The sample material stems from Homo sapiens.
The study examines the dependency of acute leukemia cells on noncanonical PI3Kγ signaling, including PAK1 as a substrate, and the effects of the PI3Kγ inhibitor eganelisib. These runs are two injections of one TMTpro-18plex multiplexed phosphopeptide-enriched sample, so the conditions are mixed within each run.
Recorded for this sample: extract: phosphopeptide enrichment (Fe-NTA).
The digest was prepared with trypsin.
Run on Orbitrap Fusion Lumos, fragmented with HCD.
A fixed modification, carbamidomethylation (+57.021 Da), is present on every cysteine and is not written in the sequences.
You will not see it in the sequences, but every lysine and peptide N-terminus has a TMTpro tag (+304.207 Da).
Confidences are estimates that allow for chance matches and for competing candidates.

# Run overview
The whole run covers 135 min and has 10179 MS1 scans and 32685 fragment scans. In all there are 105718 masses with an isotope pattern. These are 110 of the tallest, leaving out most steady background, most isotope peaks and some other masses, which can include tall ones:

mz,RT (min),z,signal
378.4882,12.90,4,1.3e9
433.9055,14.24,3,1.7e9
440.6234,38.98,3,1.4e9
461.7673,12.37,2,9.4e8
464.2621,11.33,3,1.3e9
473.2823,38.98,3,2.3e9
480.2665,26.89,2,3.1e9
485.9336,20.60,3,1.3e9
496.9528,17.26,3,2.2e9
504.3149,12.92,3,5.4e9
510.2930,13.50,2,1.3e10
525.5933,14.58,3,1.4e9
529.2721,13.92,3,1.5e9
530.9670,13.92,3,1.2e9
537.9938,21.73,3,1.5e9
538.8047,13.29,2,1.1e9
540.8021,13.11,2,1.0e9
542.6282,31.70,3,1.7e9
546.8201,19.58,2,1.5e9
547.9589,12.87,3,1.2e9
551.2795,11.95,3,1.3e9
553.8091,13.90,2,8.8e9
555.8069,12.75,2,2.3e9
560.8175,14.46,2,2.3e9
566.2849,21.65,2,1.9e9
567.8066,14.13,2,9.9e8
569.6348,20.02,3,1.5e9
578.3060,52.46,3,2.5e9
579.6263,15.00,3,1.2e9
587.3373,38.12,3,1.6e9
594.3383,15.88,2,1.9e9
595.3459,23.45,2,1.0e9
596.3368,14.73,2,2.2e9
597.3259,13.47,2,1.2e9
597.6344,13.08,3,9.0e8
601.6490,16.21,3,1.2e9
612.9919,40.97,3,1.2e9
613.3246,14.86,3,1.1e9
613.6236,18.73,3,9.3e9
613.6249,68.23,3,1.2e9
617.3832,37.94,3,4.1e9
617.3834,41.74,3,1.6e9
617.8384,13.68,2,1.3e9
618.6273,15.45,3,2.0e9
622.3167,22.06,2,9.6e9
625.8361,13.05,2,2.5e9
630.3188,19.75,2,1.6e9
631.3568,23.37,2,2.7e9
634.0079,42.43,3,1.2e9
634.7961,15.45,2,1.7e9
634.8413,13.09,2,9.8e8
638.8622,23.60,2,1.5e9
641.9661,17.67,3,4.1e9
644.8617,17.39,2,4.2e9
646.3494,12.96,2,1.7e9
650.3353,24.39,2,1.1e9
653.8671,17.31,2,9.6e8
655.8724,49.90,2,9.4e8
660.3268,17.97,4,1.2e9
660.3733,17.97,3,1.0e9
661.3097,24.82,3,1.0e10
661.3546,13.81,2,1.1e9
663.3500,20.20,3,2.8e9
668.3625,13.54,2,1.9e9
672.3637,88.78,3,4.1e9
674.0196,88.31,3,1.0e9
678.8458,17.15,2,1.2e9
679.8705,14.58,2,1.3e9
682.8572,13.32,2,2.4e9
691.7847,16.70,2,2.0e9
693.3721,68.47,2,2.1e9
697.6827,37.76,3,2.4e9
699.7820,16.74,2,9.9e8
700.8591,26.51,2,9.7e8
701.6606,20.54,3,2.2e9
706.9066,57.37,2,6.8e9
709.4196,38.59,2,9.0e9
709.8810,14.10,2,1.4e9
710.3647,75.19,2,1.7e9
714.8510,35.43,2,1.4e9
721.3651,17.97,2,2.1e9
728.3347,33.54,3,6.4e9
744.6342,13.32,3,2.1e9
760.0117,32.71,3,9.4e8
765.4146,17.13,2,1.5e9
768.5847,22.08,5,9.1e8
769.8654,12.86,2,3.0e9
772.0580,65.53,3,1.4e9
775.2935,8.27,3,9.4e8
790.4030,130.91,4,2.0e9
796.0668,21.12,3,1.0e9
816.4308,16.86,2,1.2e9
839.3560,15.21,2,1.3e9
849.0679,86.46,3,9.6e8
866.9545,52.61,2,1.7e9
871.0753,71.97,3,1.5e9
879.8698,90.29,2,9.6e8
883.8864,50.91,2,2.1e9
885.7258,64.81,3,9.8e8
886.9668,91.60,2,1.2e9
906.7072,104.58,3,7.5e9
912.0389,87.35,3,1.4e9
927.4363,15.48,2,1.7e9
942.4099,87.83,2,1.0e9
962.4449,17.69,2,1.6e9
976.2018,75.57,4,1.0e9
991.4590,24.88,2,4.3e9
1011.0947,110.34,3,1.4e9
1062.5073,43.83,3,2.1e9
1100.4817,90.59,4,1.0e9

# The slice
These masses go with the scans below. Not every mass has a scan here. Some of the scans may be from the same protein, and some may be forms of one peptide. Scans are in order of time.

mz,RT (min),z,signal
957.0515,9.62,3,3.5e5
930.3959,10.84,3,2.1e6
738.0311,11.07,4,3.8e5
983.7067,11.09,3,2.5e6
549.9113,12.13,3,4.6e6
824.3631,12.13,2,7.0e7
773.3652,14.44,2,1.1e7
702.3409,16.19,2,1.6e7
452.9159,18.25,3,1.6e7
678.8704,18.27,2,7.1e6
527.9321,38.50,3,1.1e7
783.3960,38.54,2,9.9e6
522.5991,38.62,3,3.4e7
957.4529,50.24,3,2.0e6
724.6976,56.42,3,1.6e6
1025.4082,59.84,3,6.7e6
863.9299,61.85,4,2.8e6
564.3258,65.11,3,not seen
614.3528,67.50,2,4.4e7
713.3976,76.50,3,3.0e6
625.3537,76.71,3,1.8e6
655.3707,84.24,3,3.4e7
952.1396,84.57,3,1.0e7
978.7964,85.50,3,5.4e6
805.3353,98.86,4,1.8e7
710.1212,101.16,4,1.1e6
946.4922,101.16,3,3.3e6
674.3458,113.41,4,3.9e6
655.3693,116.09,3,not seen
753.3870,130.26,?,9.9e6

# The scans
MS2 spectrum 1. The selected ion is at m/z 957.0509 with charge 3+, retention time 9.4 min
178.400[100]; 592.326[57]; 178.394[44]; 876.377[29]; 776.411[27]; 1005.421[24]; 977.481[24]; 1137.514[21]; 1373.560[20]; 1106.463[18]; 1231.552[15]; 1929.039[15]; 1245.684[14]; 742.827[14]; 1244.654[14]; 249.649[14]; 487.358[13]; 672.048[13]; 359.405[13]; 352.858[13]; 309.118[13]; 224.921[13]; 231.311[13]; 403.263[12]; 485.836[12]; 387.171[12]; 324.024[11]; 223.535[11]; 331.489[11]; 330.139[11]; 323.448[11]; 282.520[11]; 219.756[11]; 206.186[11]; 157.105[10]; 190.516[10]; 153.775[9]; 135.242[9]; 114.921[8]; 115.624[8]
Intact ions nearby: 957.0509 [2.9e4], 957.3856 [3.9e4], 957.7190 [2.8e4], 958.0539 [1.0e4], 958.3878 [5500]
Best candidate: EASPSNSCQDS[Phospho]TDTESNNEEQR
P(correct): 0.65
Close rivals: EASPSNSCQDST[Phospho]DTESNNEEQR (0.25)
Same sequence; the site is what is uncertain.
Ions assigned under the best match: 876.377 y7, 1005.421 y8, 1106.463 y9, 592.326 b3, 776.411 b5, 977.481 b7, 1137.514 b8

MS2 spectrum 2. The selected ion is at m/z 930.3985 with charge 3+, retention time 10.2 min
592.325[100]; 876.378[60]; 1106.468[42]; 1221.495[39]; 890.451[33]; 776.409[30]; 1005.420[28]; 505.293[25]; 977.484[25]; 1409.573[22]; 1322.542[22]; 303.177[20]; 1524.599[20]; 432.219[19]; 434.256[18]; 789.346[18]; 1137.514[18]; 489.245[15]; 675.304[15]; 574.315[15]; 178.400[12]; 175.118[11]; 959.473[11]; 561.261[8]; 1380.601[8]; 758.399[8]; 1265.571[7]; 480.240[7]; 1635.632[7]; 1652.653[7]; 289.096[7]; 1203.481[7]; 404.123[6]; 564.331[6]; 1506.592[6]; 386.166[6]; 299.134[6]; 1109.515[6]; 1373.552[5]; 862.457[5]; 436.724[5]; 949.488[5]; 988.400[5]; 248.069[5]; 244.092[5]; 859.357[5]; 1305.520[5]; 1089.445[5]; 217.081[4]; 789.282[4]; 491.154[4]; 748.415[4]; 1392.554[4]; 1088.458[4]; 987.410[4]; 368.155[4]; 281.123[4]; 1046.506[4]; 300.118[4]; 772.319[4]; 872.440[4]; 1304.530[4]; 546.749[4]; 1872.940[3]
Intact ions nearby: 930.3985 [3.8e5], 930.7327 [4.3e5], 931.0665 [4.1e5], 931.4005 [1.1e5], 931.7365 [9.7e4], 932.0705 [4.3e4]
Best candidate: EASPSNSCQDSTDTESNNEEQR
P(correct): 0.99
Ions assigned: 175.118 y1, 303.177 y2, 432.219 y3, 561.261 y4, 675.304 y5, 789.346 y6, 876.378 y7, 1005.420 y8, 1106.468 y9, 1221.495 y10, 1322.542 y11, 1409.573 y12, 1524.599 y13, 1652.653 y14, 434.256 b1, 505.293 b2, 592.325 b3, 776.409 b5, 890.451 b6, 977.484 b7, 1137.514 b8, 1265.571 b9, 1380.601 b10, 772.319 y6-NH3, 859.357 y7-NH3, 987.410 y8-H2O, 988.400 y8-NH3, 1088.458 y9-H2O, 1089.445 y9-NH3, 1203.481 y10-H2O, 1304.530 y11-H2O, 1305.520 y11-NH3, 1392.554 y12-NH3, 1506.592 y13-H2O, 1635.632 y14-NH3, 574.315 b3-H2O, 758.399 b5-H2O, 872.440 b6-H2O, 959.473 b7-H2O, 564.331 a3, 748.415 a5, 862.457 a6, 949.488 a7, 1109.515 a8, 217.081 int TD, 244.092 int QD, 248.069 int SC, 281.123 int PSN-H2O, 289.096 int CQ, 299.134 int PSN, 386.166 int SPSN, 404.123 int CQD, 491.154 int SCQD

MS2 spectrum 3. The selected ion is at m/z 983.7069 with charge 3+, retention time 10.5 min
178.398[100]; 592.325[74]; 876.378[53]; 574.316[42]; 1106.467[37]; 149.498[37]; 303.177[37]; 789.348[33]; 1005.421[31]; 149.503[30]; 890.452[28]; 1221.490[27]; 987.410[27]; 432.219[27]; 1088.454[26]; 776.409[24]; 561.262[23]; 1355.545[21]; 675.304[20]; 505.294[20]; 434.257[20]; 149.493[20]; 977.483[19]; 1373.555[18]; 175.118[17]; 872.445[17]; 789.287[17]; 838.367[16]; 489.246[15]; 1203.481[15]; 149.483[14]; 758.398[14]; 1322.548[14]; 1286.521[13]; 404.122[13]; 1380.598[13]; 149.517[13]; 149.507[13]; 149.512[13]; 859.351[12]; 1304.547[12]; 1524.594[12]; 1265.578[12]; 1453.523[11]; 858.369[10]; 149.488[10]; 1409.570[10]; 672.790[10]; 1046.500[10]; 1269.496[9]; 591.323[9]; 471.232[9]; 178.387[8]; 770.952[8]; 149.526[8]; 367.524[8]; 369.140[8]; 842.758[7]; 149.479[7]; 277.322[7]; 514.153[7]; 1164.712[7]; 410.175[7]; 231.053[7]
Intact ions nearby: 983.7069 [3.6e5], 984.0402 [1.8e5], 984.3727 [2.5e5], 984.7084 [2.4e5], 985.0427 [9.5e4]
Relative to scan 2, this peptide measures about 159.93 Da heavier. Shared peaks include that scan's y3, y4, y5, y6, y7, y8, y9 and y10.
Best candidate: EASPSNSCQDS[Phospho]T[Phospho]DTESNNEEQR
P(correct): 0.95
Ions assigned: 175.118 y1, 303.177 y2, 432.219 y3, 561.262 y4, 675.304 y5, 789.348 y6, 876.378 y7, 1005.421 y8, 1106.467 y9, 1221.490 y10, 434.257 b1, 505.294 b2, 592.325 b3, 776.409 b5, 890.452 b6, 977.483 b7, 1265.578 b9, 1380.598 b10, 858.369 y7-H2O, 859.351 y7-NH3, 987.410 y8-H2O, 1088.454 y9-H2O, 1203.481 y10-H2O, 574.316 b3-H2O, 758.398 b5-H2O, 872.445 b6-H2O, 404.122 int CQD

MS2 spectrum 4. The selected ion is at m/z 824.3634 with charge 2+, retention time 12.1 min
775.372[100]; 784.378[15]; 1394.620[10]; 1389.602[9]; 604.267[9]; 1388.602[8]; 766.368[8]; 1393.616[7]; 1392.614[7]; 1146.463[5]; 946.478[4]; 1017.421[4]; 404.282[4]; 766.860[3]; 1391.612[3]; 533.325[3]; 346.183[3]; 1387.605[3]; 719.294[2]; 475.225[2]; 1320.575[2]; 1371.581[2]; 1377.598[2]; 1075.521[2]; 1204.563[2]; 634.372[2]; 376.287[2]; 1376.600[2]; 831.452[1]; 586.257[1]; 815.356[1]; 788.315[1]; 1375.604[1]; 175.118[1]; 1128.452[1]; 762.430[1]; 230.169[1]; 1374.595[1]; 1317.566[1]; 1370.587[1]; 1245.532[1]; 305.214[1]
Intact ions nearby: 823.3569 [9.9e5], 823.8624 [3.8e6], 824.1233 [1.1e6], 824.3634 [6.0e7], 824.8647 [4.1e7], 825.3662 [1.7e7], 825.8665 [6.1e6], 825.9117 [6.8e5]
Best candidate: VETQS[Phospho]DEENGR
P(correct): 0.99
Ions assigned: 175.118 y1, 346.183 y3, 475.225 y4, 604.267 y5, 719.294 y6, 404.282 b1, 533.325 b2, 634.372 b3, 762.430 b4, 586.257 y5-H2O, 788.315 y7-H3PO4, 1017.421 y9-H3PO4, 1146.463 y10-H3PO4, 831.452 b5-H3PO4, 946.478 b6-H3PO4, 1075.521 b7-H3PO4, 1204.563 b8-H3PO4, 376.287 a1, 775.372 prec-H3PO4 2+, 815.356 prec-H2O 2+, 305.214 whole tag

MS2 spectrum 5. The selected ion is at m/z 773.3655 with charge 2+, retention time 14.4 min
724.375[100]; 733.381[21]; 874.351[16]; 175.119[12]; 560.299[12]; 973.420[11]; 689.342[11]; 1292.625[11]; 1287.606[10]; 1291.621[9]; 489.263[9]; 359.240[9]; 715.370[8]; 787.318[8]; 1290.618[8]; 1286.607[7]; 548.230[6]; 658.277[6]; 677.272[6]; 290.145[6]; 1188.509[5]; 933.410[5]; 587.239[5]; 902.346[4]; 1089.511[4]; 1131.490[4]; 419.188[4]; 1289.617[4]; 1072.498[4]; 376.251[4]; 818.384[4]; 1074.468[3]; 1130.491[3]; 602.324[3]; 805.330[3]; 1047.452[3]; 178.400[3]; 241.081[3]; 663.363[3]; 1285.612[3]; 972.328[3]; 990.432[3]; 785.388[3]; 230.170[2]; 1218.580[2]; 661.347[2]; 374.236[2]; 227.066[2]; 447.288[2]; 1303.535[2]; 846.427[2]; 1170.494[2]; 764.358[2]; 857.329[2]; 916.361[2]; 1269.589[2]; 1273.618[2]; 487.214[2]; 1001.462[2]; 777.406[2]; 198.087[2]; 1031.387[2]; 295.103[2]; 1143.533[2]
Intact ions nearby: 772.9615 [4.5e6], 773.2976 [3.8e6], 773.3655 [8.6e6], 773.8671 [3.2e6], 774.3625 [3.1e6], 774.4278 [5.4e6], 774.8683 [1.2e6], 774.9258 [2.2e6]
Best candidate: AASENS[Phospho]QDALR
P(correct): 0.99
Ions assigned: 175.119 y1, 359.240 y3, 602.324 y5, 376.251 b1, 447.288 b2, 663.363 b4, 777.406 b5, 785.388 y7-H3PO4, 1001.462 y9-H3PO4, 1072.498 y10-H3PO4, 846.427 b6-H3PO4, 1089.511 b8-H3PO4, 724.375 prec-H3PO4 2+, 764.358 prec-H2O 2+

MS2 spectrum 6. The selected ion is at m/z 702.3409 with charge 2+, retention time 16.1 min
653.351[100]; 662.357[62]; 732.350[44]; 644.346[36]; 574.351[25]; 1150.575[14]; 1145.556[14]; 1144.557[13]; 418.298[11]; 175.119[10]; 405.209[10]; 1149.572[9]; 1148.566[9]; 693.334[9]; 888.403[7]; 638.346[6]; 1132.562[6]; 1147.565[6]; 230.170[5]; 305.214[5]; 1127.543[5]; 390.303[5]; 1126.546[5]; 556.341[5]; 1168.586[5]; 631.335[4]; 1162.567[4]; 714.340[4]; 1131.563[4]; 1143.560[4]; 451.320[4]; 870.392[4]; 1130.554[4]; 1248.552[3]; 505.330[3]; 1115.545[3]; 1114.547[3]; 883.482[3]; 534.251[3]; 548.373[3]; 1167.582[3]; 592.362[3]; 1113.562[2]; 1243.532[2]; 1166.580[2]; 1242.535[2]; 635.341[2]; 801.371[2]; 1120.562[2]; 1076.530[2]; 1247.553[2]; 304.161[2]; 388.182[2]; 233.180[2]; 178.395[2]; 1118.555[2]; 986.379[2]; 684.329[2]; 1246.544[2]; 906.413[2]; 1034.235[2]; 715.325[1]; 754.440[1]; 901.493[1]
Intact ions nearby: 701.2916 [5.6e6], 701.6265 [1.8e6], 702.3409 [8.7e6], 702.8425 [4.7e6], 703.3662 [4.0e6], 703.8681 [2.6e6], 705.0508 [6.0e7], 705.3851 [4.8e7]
Best candidate: ISS[Phospho]PTETER
P(correct): 0.99
Ions assigned: 175.119 y1, 304.161 y2, 405.209 y3, 534.251 y4, 732.350 y6, 986.379 y8, 418.298 b1, 505.330 b2, 388.182 y3-NH3, 714.340 y6-H2O, 715.325 y6-NH3, 801.371 y7-H3PO4, 888.403 y8-H3PO4, 574.351 b3-H3PO4, 901.493 b6-H3PO4, 390.303 a1, 653.351 prec-H3PO4 2+, 693.334 prec-H2O 2+, 305.214 whole tag

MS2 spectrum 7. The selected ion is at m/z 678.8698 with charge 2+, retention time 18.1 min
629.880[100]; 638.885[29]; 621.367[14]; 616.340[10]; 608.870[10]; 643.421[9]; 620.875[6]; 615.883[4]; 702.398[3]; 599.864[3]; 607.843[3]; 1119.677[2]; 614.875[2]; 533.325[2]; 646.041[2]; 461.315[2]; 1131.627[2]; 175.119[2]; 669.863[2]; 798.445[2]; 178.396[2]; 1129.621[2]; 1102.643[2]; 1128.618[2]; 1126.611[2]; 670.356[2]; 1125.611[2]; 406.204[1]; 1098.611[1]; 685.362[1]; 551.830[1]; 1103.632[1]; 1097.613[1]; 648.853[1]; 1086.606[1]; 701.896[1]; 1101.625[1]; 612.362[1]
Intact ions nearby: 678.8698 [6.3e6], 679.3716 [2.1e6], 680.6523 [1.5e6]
Best candidate: S[Phospho]LRLPSGSR
P(correct): 0.90
Ions assigned: 175.119 y1, 406.204 y4, 616.340 y6, 643.421 b3-H3PO4, 629.880 prec-H3PO4 2+, 669.863 prec-H2O 2+, 670.356 prec-NH3 2+

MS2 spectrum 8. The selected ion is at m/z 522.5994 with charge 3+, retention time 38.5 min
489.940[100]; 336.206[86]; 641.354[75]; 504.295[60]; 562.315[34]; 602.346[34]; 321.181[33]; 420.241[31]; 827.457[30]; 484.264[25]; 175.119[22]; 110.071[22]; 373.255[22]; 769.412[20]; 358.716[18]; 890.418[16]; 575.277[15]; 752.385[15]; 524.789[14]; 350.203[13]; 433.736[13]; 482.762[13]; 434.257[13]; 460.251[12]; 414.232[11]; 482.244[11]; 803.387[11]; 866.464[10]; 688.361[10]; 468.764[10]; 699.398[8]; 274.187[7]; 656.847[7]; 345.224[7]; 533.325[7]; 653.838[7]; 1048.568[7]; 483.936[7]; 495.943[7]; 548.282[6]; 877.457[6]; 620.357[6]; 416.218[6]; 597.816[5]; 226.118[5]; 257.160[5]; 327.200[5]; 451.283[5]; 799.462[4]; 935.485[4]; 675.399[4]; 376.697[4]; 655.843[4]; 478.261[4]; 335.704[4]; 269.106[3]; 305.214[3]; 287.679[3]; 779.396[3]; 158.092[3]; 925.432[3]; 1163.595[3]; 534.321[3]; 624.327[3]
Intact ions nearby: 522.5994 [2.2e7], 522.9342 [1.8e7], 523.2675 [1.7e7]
Best candidate: DLS[Phospho]PQHMVVR
P(correct): 0.99
Ions assigned: 175.119 y1, 274.187 y2, 373.255 y3, 504.295 y4, 641.354 y5, 321.181 y5 2+, 769.412 y6, 866.464 y7, 433.736 y7 2+, 420.241 b1, 533.325 b2, 925.432 b5, 158.092 y1-NH3, 257.160 y2-NH3, 624.327 y5-NH3, 752.385 y6-NH3, 376.697 y6-NH3 2+, 935.485 y8-H3PO4, 1048.568 y9-H3PO4, 524.789 y9-H3PO4 2+, 602.346 b3-H3PO4, 699.398 b4-H3PO4, 827.457 b5-H3PO4, 482.762 b6-H3PO4 2+, 548.282 b7-H3PO4 2+, 597.816 b8-H3PO4 2+, 489.940 prec-H3PO4 3+, 226.118 int PQ, 269.106 int HM, 110.071 imm(H), 305.214 whole tag

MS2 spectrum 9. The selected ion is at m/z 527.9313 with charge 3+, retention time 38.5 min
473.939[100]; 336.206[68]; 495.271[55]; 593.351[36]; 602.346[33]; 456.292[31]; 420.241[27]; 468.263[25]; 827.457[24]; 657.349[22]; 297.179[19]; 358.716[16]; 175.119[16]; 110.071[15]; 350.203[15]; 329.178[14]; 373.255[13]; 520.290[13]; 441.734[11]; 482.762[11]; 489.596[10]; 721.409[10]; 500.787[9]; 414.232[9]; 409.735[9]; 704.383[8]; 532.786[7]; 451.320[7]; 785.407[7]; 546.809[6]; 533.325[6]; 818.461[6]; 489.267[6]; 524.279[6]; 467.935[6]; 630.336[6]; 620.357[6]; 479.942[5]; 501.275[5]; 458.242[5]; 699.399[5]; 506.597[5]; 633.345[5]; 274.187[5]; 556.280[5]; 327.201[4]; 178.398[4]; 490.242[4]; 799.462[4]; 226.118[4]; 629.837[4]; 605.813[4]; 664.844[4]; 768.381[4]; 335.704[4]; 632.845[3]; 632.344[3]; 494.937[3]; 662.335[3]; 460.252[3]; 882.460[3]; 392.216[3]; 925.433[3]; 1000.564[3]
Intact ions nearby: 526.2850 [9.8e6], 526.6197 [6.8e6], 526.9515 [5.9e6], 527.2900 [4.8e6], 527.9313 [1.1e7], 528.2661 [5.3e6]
Relative to scan 8, the neutral mass is about 16.00 Da heavier. Recurring here: scan 8's b1, b2, b5, y1, y2 and y3. Shifted by that mass, divided by the ion's charge: that scan's y4 to 520.290, y5 to 657.349, y5 2+ to 329.178, y6 to 785.407, y7 to 882.460.
Best candidate: DLS[Phospho]PQHM[Oxidation]VVR
P(correct): 0.99
Ions assigned: 175.119 y1, 274.187 y2, 373.255 y3, 520.290 y4, 657.349 y5, 329.178 y5 2+, 785.407 y6, 882.460 y7, 441.734 y7 2+, 420.241 b1, 533.325 b2, 925.433 b5, 456.292 y4-CH4SO, 593.351 y5-CH4SO, 297.179 y5-CH4SO 2+, 721.409 y6-CH4SO, 768.381 y6-NH3, 818.461 y7-CH4SO, 409.735 y7-CH4SO 2+, 532.786 y9-H3PO4 2+, 602.346 b3-H3PO4, 699.399 b4-H3PO4, 827.457 b5-H3PO4, 482.762 b6-H3PO4 2+, 556.280 b7-H3PO4 2+, 605.813 b8-H3PO4 2+, 495.271 prec-H3PO4 3+, 506.597 prec-CH4SO 3+, 110.071 imm(H)

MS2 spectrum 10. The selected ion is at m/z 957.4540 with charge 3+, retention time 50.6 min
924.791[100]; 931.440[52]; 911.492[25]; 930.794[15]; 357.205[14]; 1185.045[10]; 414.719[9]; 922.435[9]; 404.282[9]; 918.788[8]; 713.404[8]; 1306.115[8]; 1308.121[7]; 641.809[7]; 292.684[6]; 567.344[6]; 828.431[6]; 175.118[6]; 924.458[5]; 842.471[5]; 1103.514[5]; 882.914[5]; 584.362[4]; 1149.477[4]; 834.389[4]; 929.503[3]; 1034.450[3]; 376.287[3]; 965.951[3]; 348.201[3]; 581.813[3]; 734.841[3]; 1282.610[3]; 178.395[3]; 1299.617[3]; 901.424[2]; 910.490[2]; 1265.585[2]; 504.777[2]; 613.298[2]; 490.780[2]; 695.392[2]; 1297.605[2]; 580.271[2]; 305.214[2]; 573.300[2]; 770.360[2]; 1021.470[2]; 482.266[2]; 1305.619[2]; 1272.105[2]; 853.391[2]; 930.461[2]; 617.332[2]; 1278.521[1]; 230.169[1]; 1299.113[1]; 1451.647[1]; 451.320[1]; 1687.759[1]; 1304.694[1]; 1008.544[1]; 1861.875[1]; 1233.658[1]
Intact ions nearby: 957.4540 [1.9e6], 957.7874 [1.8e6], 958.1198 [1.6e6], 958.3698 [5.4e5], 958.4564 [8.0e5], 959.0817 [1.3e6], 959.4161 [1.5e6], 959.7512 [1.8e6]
Best candidate: VYFQS[Phospho]PPGAAGEGPGGADDEGPVRR
P(correct): 0.99
Ions assigned: 175.118 y1, 584.362 y5, 292.684 y5 2+, 713.404 y6, 357.205 y6 2+, 828.431 y7, 414.719 y7 2+, 613.298 y12 2+, 1282.610 y13, 641.809 y13 2+, 734.841 y15 2+, 770.360 y16 2+, 834.389 y18 2+, 882.914 y19 2+, 1861.875 y20, 931.440 y20 2+, 404.282 b1, 567.344 b2, 842.471 b4, 695.392 y6-H2O, 348.201 y6-H2O 2+, 1265.585 y13-NH3, 1451.647 y15-NH3, 922.435 y20-H2O 2+, 965.951 y21-H3PO4 2+, 1103.514 y23-H3PO4 2+, 1185.045 y24-H3PO4 2+, 911.492 b5-H3PO4, 1008.544 b6-H3PO4, 1233.658 b9-H3PO4, 1304.694 b10-H3PO4, 1299.617 b24-H3PO4 2+, 376.287 a1, 924.791 prec-H3PO4 3+, 305.214 whole tag

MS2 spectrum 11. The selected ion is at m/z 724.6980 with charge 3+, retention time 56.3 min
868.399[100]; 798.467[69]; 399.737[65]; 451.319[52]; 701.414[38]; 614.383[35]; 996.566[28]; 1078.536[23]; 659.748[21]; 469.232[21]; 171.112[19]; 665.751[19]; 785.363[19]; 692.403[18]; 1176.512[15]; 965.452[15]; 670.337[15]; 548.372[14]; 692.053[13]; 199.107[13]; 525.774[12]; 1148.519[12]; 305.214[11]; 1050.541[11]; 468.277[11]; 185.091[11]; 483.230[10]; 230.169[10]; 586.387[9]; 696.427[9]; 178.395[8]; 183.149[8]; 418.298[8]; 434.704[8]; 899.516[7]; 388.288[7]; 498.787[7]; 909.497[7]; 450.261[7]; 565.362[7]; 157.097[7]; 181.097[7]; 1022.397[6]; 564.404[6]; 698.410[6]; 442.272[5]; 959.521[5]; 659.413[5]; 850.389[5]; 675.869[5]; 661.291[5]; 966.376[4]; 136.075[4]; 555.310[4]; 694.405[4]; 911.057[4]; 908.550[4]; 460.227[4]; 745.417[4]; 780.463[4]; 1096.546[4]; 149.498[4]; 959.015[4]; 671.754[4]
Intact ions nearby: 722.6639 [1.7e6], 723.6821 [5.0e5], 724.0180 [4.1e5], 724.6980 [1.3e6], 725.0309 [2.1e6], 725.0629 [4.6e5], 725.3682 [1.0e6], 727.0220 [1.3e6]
Best candidate: YSDDT[Phospho]PLPTPSYK
P(correct): 0.99
Ions assigned: 451.319 y1, 614.383 y2, 701.414 y3, 798.467 y4, 399.737 y4 2+, 899.516 y5, 450.261 y5 2+, 996.566 y6, 498.787 y6 2+, 468.277 b1, 555.310 b2, 670.337 b3, 785.363 b4, 966.376 b5, 1176.512 b7, 780.463 y4-H2O, 868.399 b5-H3PO4, 965.452 b6-H3PO4, 1078.536 b7-H3PO4, 1148.519 a7, 157.097 int PS-CO, 171.112 int PT-CO, 181.097 int PT-H2O, 185.091 int PS, 199.107 int PT, 136.075 imm(Y), 305.214 whole tag

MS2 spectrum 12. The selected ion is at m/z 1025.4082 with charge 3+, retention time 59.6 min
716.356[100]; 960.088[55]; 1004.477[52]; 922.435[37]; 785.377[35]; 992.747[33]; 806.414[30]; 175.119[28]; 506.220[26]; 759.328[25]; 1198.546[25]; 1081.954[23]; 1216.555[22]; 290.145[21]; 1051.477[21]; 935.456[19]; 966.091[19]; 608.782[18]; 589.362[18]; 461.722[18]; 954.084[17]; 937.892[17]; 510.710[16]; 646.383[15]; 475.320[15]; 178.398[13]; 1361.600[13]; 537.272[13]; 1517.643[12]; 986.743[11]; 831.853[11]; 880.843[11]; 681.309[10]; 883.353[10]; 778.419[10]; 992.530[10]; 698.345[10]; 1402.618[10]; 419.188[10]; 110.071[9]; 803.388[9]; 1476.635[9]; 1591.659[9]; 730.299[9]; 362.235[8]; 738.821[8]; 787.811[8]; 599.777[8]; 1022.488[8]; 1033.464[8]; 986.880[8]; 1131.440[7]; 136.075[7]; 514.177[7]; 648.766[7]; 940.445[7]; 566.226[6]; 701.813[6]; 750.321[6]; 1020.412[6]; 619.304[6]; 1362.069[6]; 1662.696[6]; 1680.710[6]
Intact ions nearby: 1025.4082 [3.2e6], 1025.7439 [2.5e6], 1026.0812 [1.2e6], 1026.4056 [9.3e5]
Best candidate: GLNGCES[Phospho]PDADDYFEHS[Phospho]PLSEDR
P(correct): 0.99
Ions assigned: 175.119 y1, 290.145 y2, 419.188 y3, 506.220 y4, 619.304 y5, 716.356 y6, 883.353 y7, 1020.412 y8, 510.710 y8 2+, 648.766 y10 2+, 730.299 y11 2+, 787.811 y12 2+, 880.843 y14 2+, 986.880 y16 2+, 362.235 b1, 475.320 b2, 589.362 b3, 646.383 b4, 806.414 b5, 935.456 b6, 698.345 y6-H2O, 785.377 y7-H3PO4, 922.435 y8-H3PO4, 461.722 y8-H3PO4 2+, 1051.477 y9-H3PO4, 1131.440 y9-H2O, 566.226 y9-H2O 2+, 1198.546 y10-H3PO4, 599.777 y10-H3PO4 2+, 1361.600 y11-H3PO4, 681.309 y11-H3PO4 2+, 1476.635 y12-H3PO4, 738.821 y12-H3PO4 2+, 1591.659 y13-H3PO4, 1662.696 y14-H3PO4, 831.853 y14-H3PO4 2+, 937.892 y16-H3PO4 2+, 1004.477 b7-H3PO4, 1216.555 b9-H3PO4, 1402.618 b11-H3PO4, 1517.643 b12-H3PO4, 1680.710 b13-H3PO4, 778.419 a5, 992.747 prec-H3PO4 3+, 514.177 int PDADD, 110.071 imm(H), 136.075 imm(Y)

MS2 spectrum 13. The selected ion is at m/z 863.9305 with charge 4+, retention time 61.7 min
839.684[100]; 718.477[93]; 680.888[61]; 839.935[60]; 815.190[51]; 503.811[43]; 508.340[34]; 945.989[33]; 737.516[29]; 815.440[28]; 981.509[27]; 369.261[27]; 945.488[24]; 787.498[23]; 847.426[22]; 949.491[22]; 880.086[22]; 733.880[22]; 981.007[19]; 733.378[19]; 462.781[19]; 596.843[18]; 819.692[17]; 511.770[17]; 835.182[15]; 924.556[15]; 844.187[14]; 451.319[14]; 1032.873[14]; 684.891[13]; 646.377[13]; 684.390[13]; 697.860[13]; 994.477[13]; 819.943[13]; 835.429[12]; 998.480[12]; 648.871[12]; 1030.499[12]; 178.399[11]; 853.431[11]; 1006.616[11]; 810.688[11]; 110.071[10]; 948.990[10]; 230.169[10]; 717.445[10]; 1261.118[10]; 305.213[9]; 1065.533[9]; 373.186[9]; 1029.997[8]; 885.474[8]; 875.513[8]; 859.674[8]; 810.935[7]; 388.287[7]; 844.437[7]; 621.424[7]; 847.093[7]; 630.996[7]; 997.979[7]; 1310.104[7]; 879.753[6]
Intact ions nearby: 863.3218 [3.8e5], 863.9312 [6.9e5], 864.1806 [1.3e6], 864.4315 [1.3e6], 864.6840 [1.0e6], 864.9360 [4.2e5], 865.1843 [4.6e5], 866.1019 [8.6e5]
Best candidate: KPGDGEVS[Phospho]PSTEDAPFQHS[Phospho]PLGK
P(correct): 0.99
Ions assigned: 451.319 y1, 508.340 y2, 621.424 y3, 718.477 y4, 885.474 y5, 511.770 y6 2+, 697.860 y9 2+, 733.378 y10 2+, 997.979 y15 2+, 737.516 b1, 369.261 b1 2+, 1006.616 b4, 503.811 b4 2+, 596.843 b6 2+, 646.377 b7 2+, 994.477 b13 2+, 1029.997 b14 2+, 787.498 y5-H3PO4, 924.556 y6-H3PO4, 462.781 y6-H3PO4 2+, 648.871 y9-H3PO4 2+, 684.390 y10-H3PO4 2+, 948.990 y15-H3PO4 2+, 680.888 b8-H3PO4 2+, 945.488 b13-H3PO4 2+, 981.007 b14-H3PO4 2+, 859.674 prec-NH3 4+, 373.186 int PFQ, 110.071 imm(H), 305.213 whole tag, 684.891 y10-H3PO4 2+ 13C, 733.880 y10 2+ 13C, 945.989 b13-H3PO4 2+ 13C, 949.491 y15-H3PO4 2+ 13C, 981.509 b14-H3PO4 2+ 13C, 998.480 y15 2+ 13C, 1030.499 b14 2+ 13C

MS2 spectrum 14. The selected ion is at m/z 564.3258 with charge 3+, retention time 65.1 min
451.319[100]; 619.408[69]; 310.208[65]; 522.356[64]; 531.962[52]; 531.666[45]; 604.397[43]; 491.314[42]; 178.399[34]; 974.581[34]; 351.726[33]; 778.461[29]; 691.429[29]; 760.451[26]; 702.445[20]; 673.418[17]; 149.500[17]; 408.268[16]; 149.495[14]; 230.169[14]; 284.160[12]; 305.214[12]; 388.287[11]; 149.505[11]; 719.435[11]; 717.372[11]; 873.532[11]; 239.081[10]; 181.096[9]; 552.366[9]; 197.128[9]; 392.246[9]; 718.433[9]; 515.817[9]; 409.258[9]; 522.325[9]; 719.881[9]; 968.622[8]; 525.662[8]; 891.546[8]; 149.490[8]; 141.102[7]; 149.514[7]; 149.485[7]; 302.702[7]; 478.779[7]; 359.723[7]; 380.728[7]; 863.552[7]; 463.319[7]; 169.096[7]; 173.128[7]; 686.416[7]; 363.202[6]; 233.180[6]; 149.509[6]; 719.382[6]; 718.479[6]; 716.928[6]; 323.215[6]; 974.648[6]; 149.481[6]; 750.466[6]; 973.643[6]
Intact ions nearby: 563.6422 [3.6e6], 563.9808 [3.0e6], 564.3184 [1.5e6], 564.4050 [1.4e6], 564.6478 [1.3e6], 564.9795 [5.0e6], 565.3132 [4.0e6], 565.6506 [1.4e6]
Best candidate: SVLSSLT[Phospho]PAK
P(correct): 0.99
Ions assigned: 451.319 y1, 522.356 y2, 619.408 y3, 310.208 y3 2+, 392.246 b1, 491.314 b2, 604.397 b3, 691.429 b4, 778.461 b5, 891.546 b6, 702.445 y4-H3PO4, 351.726 y4-H3PO4 2+, 408.268 y5-H3PO4 2+, 673.418 b4-H2O, 760.451 b5-H2O, 873.532 b6-H2O, 974.581 b7-H3PO4, 463.319 a2, 750.466 a5, 863.552 a6, 531.666 prec-H3PO4 3+, 141.102 int PA-CO, 169.096 int PA, 305.214 whole tag

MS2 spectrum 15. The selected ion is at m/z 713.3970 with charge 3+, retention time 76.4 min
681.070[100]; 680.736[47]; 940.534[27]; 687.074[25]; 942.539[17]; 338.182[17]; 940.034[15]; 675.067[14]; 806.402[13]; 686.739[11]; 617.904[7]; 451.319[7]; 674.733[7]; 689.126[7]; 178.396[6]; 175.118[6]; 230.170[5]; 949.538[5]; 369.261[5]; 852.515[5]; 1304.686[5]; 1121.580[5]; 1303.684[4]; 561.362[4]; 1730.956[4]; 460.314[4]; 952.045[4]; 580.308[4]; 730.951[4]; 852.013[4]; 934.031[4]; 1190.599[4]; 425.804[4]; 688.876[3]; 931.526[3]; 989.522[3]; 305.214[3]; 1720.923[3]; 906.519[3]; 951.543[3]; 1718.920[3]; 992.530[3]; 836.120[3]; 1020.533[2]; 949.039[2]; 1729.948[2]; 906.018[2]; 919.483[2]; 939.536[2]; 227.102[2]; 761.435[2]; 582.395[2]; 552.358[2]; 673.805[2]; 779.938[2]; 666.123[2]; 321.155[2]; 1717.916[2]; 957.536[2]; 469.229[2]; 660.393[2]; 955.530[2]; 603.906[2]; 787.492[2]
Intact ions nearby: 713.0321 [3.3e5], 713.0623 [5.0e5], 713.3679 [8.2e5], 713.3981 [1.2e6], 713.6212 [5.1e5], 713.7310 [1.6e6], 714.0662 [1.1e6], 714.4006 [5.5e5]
Best candidate: KLS[Phospho]TTLPEIEYR
P(correct): 0.99
Ions assigned: 175.118 y1, 338.182 y2, 580.308 y4, 806.402 y6, 919.483 y7, 1020.533 y8, 1121.580 y9, 369.261 b1 2+, 425.804 b2 2+, 779.938 b8 2+, 321.155 y2-NH3, 1190.599 y10-H3PO4, 1303.684 y11-H3PO4, 460.314 b3-H3PO4 2+, 561.362 b5-H3PO4 2+, 617.904 b6-H3PO4 2+, 730.951 b8-H3PO4 2+, 787.492 b9-H3PO4 2+, 852.013 b10-H3PO4 2+, 680.736 prec-H3PO4 3+, 469.229 int PEIE, 305.214 whole tag, 681.070 prec-H3PO4 3+ 13C, 852.515 b10-H3PO4 2+ 13C, 1304.686 y11-H3PO4 13C

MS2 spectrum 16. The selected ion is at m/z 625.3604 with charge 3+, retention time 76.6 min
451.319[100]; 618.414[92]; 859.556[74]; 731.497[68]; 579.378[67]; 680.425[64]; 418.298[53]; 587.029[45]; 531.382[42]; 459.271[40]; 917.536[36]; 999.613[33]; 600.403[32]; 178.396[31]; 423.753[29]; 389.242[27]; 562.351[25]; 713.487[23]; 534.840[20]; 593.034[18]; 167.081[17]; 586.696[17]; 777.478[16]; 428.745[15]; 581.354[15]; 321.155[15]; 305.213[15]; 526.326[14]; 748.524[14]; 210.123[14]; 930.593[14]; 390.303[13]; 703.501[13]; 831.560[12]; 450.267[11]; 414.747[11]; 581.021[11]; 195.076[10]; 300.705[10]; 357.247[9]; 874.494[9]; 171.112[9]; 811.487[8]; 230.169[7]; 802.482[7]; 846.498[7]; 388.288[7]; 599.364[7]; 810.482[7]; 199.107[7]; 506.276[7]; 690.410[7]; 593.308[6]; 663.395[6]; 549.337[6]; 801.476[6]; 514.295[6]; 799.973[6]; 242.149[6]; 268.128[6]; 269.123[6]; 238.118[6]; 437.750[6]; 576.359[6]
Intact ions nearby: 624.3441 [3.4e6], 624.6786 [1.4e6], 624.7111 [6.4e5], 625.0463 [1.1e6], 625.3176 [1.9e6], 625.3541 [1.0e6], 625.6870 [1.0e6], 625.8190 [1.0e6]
Best candidate: ILSLQAS[Phospho]PTQK
P(correct): 0.99
Ions assigned: 451.319 y1, 579.378 y2, 680.425 y3, 777.478 y4, 389.242 y4 2+, 418.298 b1, 531.382 b2, 618.414 b3, 731.497 b4, 859.556 b5, 930.593 b6, 562.351 y2-NH3, 663.395 y3-NH3, 846.498 y5-H3PO4, 423.753 y5-H3PO4 2+, 917.536 y6-H3PO4, 459.271 y6-H3PO4 2+, 600.403 b3-H2O, 713.487 b4-H2O, 999.613 b7-H3PO4, 390.303 a1, 703.501 a4, 831.560 a5, 171.112 int PT-CO, 199.107 int PT, 242.149 int LQ, 305.213 whole tag

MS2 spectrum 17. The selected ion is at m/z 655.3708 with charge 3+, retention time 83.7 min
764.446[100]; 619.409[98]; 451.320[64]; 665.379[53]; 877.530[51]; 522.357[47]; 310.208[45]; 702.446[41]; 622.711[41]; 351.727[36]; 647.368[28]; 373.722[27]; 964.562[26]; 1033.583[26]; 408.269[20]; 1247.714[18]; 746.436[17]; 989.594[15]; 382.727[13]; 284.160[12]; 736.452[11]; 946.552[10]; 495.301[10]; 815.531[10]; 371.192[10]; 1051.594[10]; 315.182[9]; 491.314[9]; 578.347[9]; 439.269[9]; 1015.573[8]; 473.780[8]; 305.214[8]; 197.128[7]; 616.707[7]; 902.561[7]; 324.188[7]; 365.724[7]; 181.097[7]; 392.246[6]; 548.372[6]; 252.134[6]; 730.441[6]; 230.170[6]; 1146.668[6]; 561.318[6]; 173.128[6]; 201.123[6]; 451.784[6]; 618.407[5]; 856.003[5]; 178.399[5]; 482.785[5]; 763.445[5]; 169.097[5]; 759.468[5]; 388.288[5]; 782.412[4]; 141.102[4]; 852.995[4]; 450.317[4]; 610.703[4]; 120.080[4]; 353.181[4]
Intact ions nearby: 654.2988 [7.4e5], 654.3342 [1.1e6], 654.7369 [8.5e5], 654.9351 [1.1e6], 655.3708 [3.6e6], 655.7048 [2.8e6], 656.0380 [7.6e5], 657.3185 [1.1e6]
Against scan 14, the neutral mass is about 273.14 Da heavier. The peaks in common include scan 14's b1, b2, y1, y2, y3 and y3 2+. Moved by the same mass: that scan's b3 to 877.530 (b6 here), b4 to 964.562 (b7 here), b5 to 1051.594 (b8 here).
Best candidate: SVSSVLSSLT[Phospho]PAK
P(correct): 0.99
Ions assigned: 451.320 y1, 522.357 y2, 619.409 y3, 310.208 y3 2+, 392.246 b1, 491.314 b2, 578.347 b3, 665.379 b4, 764.446 b5, 877.530 b6, 964.562 b7, 1051.594 b8, 702.446 y4-H3PO4, 782.412 y4-H2O, 351.727 y4-H3PO4 2+, 815.531 y5-H3PO4, 408.269 y5-H3PO4 2+, 902.561 y6-H3PO4, 451.784 y6-H3PO4 2+, 989.594 y7-H3PO4, 495.301 y7-H3PO4 2+, 647.368 b4-H2O, 746.436 b5-H2O, 946.552 b7-H2O, 1033.583 b8-H2O, 1146.668 b9-H2O, 1247.714 b10-H3PO4, 736.452 a5, 622.711 prec-H3PO4 3+, 141.102 int PA-CO, 169.097 int PA, 173.128 int LS-CO, 201.123 int LS, 305.214 whole tag

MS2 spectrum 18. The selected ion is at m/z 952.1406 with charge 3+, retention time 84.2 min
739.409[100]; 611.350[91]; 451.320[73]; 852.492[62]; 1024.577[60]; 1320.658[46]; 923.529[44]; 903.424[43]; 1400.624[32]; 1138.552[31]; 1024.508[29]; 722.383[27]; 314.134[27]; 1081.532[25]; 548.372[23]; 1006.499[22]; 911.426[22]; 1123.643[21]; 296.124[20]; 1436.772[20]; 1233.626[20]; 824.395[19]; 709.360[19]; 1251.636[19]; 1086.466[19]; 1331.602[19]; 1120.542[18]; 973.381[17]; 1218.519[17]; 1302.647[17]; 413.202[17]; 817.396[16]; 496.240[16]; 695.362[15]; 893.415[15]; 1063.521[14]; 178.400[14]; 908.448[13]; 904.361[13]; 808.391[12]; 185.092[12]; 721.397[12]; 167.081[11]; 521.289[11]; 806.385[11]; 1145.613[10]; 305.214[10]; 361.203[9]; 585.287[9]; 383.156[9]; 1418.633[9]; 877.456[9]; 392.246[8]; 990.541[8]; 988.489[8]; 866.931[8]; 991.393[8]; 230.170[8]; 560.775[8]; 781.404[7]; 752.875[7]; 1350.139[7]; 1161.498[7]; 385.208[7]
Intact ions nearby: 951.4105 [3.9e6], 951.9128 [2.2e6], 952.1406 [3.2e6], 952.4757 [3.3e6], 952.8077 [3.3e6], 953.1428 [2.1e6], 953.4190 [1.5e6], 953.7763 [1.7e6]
Best candidate: SES[Phospho]TDSLGGLSPSEVTAIQCK
P(correct): 0.70
Close rivals: SEST[Phospho]DSLGGLSPSEVTAIQCK (0.20); SESTDS[Phospho]LGGLSPSEVTAIQCK (0.05)
Same sequence; the site is what is uncertain.
Ions assigned under the best match: 451.320 y1, 611.350 y2, 739.409 y3, 852.492 y4, 923.529 y5, 1024.577 y6, 1123.643 y7, 1436.772 y10, 392.246 b1, 521.289 b2, 904.361 b5, 991.393 b6, 1161.498 b8, 1218.519 b9, 1331.602 b10, 1418.633 b11, 721.397 y3-H2O, 722.383 y3-NH3, 806.385 b5-H3PO4, 893.415 b6-H3PO4, 973.381 b6-H2O, 1006.499 b7-H3PO4, 1086.466 b7-H2O, 1063.521 b8-H3PO4, 1120.542 b9-H3PO4, 1233.626 b10-H3PO4, 1320.658 b11-H3PO4, 1400.624 b11-H2O, 167.081 int SP-H2O, 185.092 int SP, 296.124 int PSE-H2O, 314.134 int PSE, 385.208 int LSPS, 413.202 int PSEV, 585.287 int PSEVTA, 305.214 whole tag

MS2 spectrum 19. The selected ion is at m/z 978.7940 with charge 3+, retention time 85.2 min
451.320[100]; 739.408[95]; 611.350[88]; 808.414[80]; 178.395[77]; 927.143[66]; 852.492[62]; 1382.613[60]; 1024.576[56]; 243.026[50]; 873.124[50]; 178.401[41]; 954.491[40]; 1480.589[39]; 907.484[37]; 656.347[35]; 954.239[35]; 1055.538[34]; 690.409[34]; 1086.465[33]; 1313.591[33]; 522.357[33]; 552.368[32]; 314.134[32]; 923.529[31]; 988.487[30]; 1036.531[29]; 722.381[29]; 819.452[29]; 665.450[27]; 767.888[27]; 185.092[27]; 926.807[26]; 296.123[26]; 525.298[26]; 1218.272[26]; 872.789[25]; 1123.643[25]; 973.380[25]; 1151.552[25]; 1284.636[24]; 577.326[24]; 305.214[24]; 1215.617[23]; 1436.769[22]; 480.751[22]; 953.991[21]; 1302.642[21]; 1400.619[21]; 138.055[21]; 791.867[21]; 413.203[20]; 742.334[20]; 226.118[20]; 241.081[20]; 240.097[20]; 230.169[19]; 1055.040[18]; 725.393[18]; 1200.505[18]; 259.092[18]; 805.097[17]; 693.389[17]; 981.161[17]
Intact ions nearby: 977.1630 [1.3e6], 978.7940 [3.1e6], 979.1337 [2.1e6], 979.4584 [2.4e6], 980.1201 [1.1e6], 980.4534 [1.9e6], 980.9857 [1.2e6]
Best candidate: SES[Phospho]TDS[Phospho]LGGLSPSEVTAIQCK
P(correct): 0.25
Close rivals: SEST[Phospho]DS[Phospho]LGGLSPSEVTAIQCK (0.20); S[Phospho]ES[Phospho]TDSLGGLSPSEVTAIQCK (0.15); S[Phospho]ESTDS[Phospho]LGGLSPSEVTAIQCK (0.15)
Same sequence; the site is what is uncertain.
Ions assigned under the best match: 451.320 y1, 611.350 y2, 739.408 y3, 852.492 y4, 923.529 y5, 1024.576 y6, 1123.643 y7, 1436.769 y10, 722.381 y3-NH3, 973.380 b6-H3PO4, 1086.465 b7-H3PO4, 1200.505 b9-H3PO4, 1313.591 b10-H3PO4, 1400.619 b11-H3PO4, 1480.589 b11-H2O, 296.123 int PSE-H2O, 314.134 int PSE, 413.203 int PSEV, 305.214 whole tag

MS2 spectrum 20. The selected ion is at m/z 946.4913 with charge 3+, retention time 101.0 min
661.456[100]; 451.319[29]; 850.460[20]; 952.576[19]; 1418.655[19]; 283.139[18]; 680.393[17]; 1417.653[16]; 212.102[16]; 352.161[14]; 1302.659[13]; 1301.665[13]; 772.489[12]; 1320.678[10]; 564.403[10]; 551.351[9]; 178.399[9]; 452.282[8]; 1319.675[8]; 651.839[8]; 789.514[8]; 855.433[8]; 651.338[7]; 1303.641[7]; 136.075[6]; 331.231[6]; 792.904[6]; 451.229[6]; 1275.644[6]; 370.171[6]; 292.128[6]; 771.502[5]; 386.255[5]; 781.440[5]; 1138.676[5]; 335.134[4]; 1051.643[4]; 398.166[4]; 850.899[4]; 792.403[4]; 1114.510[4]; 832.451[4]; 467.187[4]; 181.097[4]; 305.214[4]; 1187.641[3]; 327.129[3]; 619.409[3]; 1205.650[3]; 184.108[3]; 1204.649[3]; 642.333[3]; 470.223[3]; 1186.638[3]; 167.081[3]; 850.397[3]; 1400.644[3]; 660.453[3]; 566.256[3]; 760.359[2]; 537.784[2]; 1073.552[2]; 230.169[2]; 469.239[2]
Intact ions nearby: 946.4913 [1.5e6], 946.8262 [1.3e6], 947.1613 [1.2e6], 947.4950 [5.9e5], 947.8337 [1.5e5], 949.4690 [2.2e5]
Best candidate: FVETS[Phospho]PSGLDPNASVYQPLK
P(correct): 0.95
Ions assigned: 451.319 y1, 564.403 y2, 661.456 y3, 331.231 y3 2+, 789.514 y4, 952.576 y5, 1051.643 y6, 1138.676 y7, 452.282 b1, 551.351 b2, 680.393 b3, 781.440 b4, 1417.653 b10, 771.502 y4-H2O, 772.489 y4-NH3, 850.460 b5-H3PO4, 1114.510 b7-H2O, 1204.649 b9-H3PO4, 1319.675 b10-H3PO4, 184.108 int PN-CO, 212.102 int PN, 283.139 int PNA, 292.128 int YQ, 327.129 int DPN, 370.171 int PNAS, 398.166 int DPNA, 469.239 int PNASV, 470.223 int PSGLD, 136.075 imm(Y), 305.214 whole tag, 1205.650 b9-H3PO4 13C, 1320.678 b10-H3PO4 13C, 1418.655 b10 13C

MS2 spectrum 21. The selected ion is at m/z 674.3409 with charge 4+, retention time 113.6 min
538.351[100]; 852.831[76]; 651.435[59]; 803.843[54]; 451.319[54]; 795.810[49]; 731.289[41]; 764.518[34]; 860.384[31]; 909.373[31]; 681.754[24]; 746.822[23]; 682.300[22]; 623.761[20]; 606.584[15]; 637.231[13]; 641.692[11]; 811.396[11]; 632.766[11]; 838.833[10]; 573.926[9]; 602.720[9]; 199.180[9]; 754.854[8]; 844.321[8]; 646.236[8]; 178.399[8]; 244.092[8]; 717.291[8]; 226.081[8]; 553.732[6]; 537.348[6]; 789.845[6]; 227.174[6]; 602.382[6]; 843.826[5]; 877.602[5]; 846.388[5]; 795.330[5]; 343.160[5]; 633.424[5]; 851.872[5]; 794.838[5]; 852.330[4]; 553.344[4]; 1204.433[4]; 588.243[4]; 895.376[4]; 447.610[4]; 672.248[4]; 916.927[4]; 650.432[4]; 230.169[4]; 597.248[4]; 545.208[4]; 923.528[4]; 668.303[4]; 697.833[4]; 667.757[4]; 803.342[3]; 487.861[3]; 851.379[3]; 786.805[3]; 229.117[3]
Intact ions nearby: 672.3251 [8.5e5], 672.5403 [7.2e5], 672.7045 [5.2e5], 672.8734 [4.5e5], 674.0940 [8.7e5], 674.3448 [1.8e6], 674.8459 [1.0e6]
Best candidate: S[Phospho]NHS[Phospho]AQDSAVENLLLLSK
P(correct): 0.99
Ions assigned: 451.319 y1, 538.351 y2, 651.435 y3, 764.518 y4, 877.602 y5, 545.208 b6 2+, 1204.433 b7, 602.720 b7 2+, 646.236 b8 2+, 681.754 b9 2+, 731.289 b10 2+, 795.810 b11 2+, 852.831 b12 2+, 909.373 b13 2+, 633.424 y3-H2O, 553.732 b7-H3PO4 2+, 597.248 b8-H3PO4 2+, 637.231 b8-H2O 2+, 632.766 b9-H3PO4 2+, 682.300 b10-H3PO4 2+, 746.822 b11-H3PO4 2+, 786.805 b11-H2O 2+, 803.843 b12-H3PO4 2+, 843.826 b12-H2O 2+, 844.321 b12-NH3 2+, 860.384 b13-H3PO4 2+, 916.927 b14-H3PO4 2+, 199.180 int LL-CO, 227.174 int LL, 229.117 int VE, 244.092 int QD, 343.160 int VEN

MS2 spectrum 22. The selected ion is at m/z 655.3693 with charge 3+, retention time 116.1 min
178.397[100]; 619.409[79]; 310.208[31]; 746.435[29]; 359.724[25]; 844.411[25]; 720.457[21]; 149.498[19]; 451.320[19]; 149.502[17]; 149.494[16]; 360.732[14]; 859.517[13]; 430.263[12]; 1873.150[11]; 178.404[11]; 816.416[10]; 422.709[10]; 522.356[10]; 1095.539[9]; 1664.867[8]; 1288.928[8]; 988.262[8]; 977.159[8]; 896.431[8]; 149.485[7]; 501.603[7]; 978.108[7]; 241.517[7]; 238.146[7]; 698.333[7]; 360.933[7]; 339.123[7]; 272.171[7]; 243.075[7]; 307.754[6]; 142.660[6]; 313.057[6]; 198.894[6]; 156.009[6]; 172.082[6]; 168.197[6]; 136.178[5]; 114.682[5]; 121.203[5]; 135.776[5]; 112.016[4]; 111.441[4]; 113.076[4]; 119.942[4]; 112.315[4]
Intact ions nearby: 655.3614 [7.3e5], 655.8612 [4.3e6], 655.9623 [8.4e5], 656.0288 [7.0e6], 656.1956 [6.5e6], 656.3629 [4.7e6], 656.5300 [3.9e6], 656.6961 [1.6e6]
The same precursor as scan 17, but 32 min later. A modification may sit on another residue here, which would move the fragments between the two sites. The peaks in common include scan 17's y1, y2, y3 and y3 2+.
Best candidate: SVS[Phospho]SVLSSLTPAK
P(correct): 0.50
Close rivals: SVSS[Phospho]VLSSLTPAK (0.30); S[Phospho]VSSVLSSLTPAK (0.15)
Same sequence; the site is what is uncertain.
Ions assigned under the best match: 451.320 y1, 522.356 y2, 619.409 y3, 310.208 y3 2+, 720.457 y4, 360.732 y4 2+, 844.411 b5, 746.435 b5-H3PO4, 859.517 b6-H3PO4, 816.416 a5

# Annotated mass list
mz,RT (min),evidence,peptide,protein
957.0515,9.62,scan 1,EASPSNSCQDS[Phospho]TDTESNNEEQR (site uncertain),IKZF1
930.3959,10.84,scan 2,EASPSNSCQDSTDTESNNEEQR,IKZF1
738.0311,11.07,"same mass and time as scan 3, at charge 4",EASPSNSCQDS[Phospho]T[Phospho]DTESNNEEQR,IKZF1
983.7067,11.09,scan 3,EASPSNSCQDS[Phospho]T[Phospho]DTESNNEEQR,IKZF1
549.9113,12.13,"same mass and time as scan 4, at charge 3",VETQS[Phospho]DEENGR,IKZF1
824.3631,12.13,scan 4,VETQS[Phospho]DEENGR,IKZF1
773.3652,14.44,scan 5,AASENS[Phospho]QDALR,IKZF1
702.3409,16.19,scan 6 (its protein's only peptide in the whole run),ISS[Phospho]PTETER,S100A11 (rests on one peptide)
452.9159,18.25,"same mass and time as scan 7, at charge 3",S[Phospho]LRLPSGSR,-
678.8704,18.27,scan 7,S[Phospho]LRLPSGSR,-
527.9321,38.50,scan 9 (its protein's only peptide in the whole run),DLS[Phospho]PQHM[Oxidation]VVR,HARS2 (rests on one peptide)
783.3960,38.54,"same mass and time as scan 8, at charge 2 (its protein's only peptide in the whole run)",DLS[Phospho]PQHMVVR,HARS2 (rests on one peptide)
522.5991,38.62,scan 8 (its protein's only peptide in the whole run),DLS[Phospho]PQHMVVR,HARS2 (rests on one peptide)
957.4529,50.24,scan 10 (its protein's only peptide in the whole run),VYFQS[Phospho]PPGAAGEGPGGADDEGPVRR,PPP1R14B (rests on one peptide)
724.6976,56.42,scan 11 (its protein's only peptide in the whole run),YSDDT[Phospho]PLPTPSYK,DHX38 (rests on one peptide)
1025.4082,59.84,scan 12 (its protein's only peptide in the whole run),GLNGCES[Phospho]PDADDYFEHS[Phospho]PLSEDR,MEF2A (rests on one peptide)
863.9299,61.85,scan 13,KPGDGEVS[Phospho]PSTEDAPFQHS[Phospho]PLGK,MCM3AP
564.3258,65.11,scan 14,SVLSSLT[Phospho]PAK,MTA1
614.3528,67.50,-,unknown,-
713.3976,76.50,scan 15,KLS[Phospho]TTLPEIEYR,MACO1
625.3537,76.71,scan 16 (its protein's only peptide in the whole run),ILSLQAS[Phospho]PTQK,TAF4B (rests on one peptide)
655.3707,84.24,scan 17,SVSSVLSSLT[Phospho]PAK,MTA1
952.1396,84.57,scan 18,SES[Phospho]TDSLGGLSPSEVTAIQCK (site uncertain),MCM3AP
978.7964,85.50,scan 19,SES[Phospho]TDS[Phospho]LGGLSPSEVTAIQCK (only a guess),"MCM3AP, if the peptide is right"
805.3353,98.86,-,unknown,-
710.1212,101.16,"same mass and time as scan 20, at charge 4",FVETS[Phospho]PSGLDPNASVYQPLK,MACO1
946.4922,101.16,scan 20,FVETS[Phospho]PSGLDPNASVYQPLK,MACO1
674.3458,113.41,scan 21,S[Phospho]NHS[Phospho]AQDSAVENLLLLSK,IKZF1
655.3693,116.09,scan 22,SVS[Phospho]SVLSSLTPAK (site uncertain),MTA1
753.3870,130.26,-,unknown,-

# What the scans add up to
- Scans 1, 2, 3, 4, 5 and 21: 4 peptides of DNA-binding protein Ikaros (IKZF1, Q13422). These scans cover residues 59-69, 361-378, 387-408 and 440-450 of its 519 residues.
- Scans 13 and 18: 2 peptides of Germinal-center associated nuclear protein (MCM3AP, O60318). These scans cover residues 420-440 and 520-542 of its 1980 residues. Scan 19 may belong here too.
- Scans 14, 17 and 22: 2 peptides of Metastasis-associated protein MTA1 (MTA1, Q13330). These scans cover residues 555-567 of its 715 residues.
- Scans 15 and 20: 2 peptides of Macoilin (MACO1, Q8N5G2). These scans cover residues 242-253 and 644-663 of its 664 residues.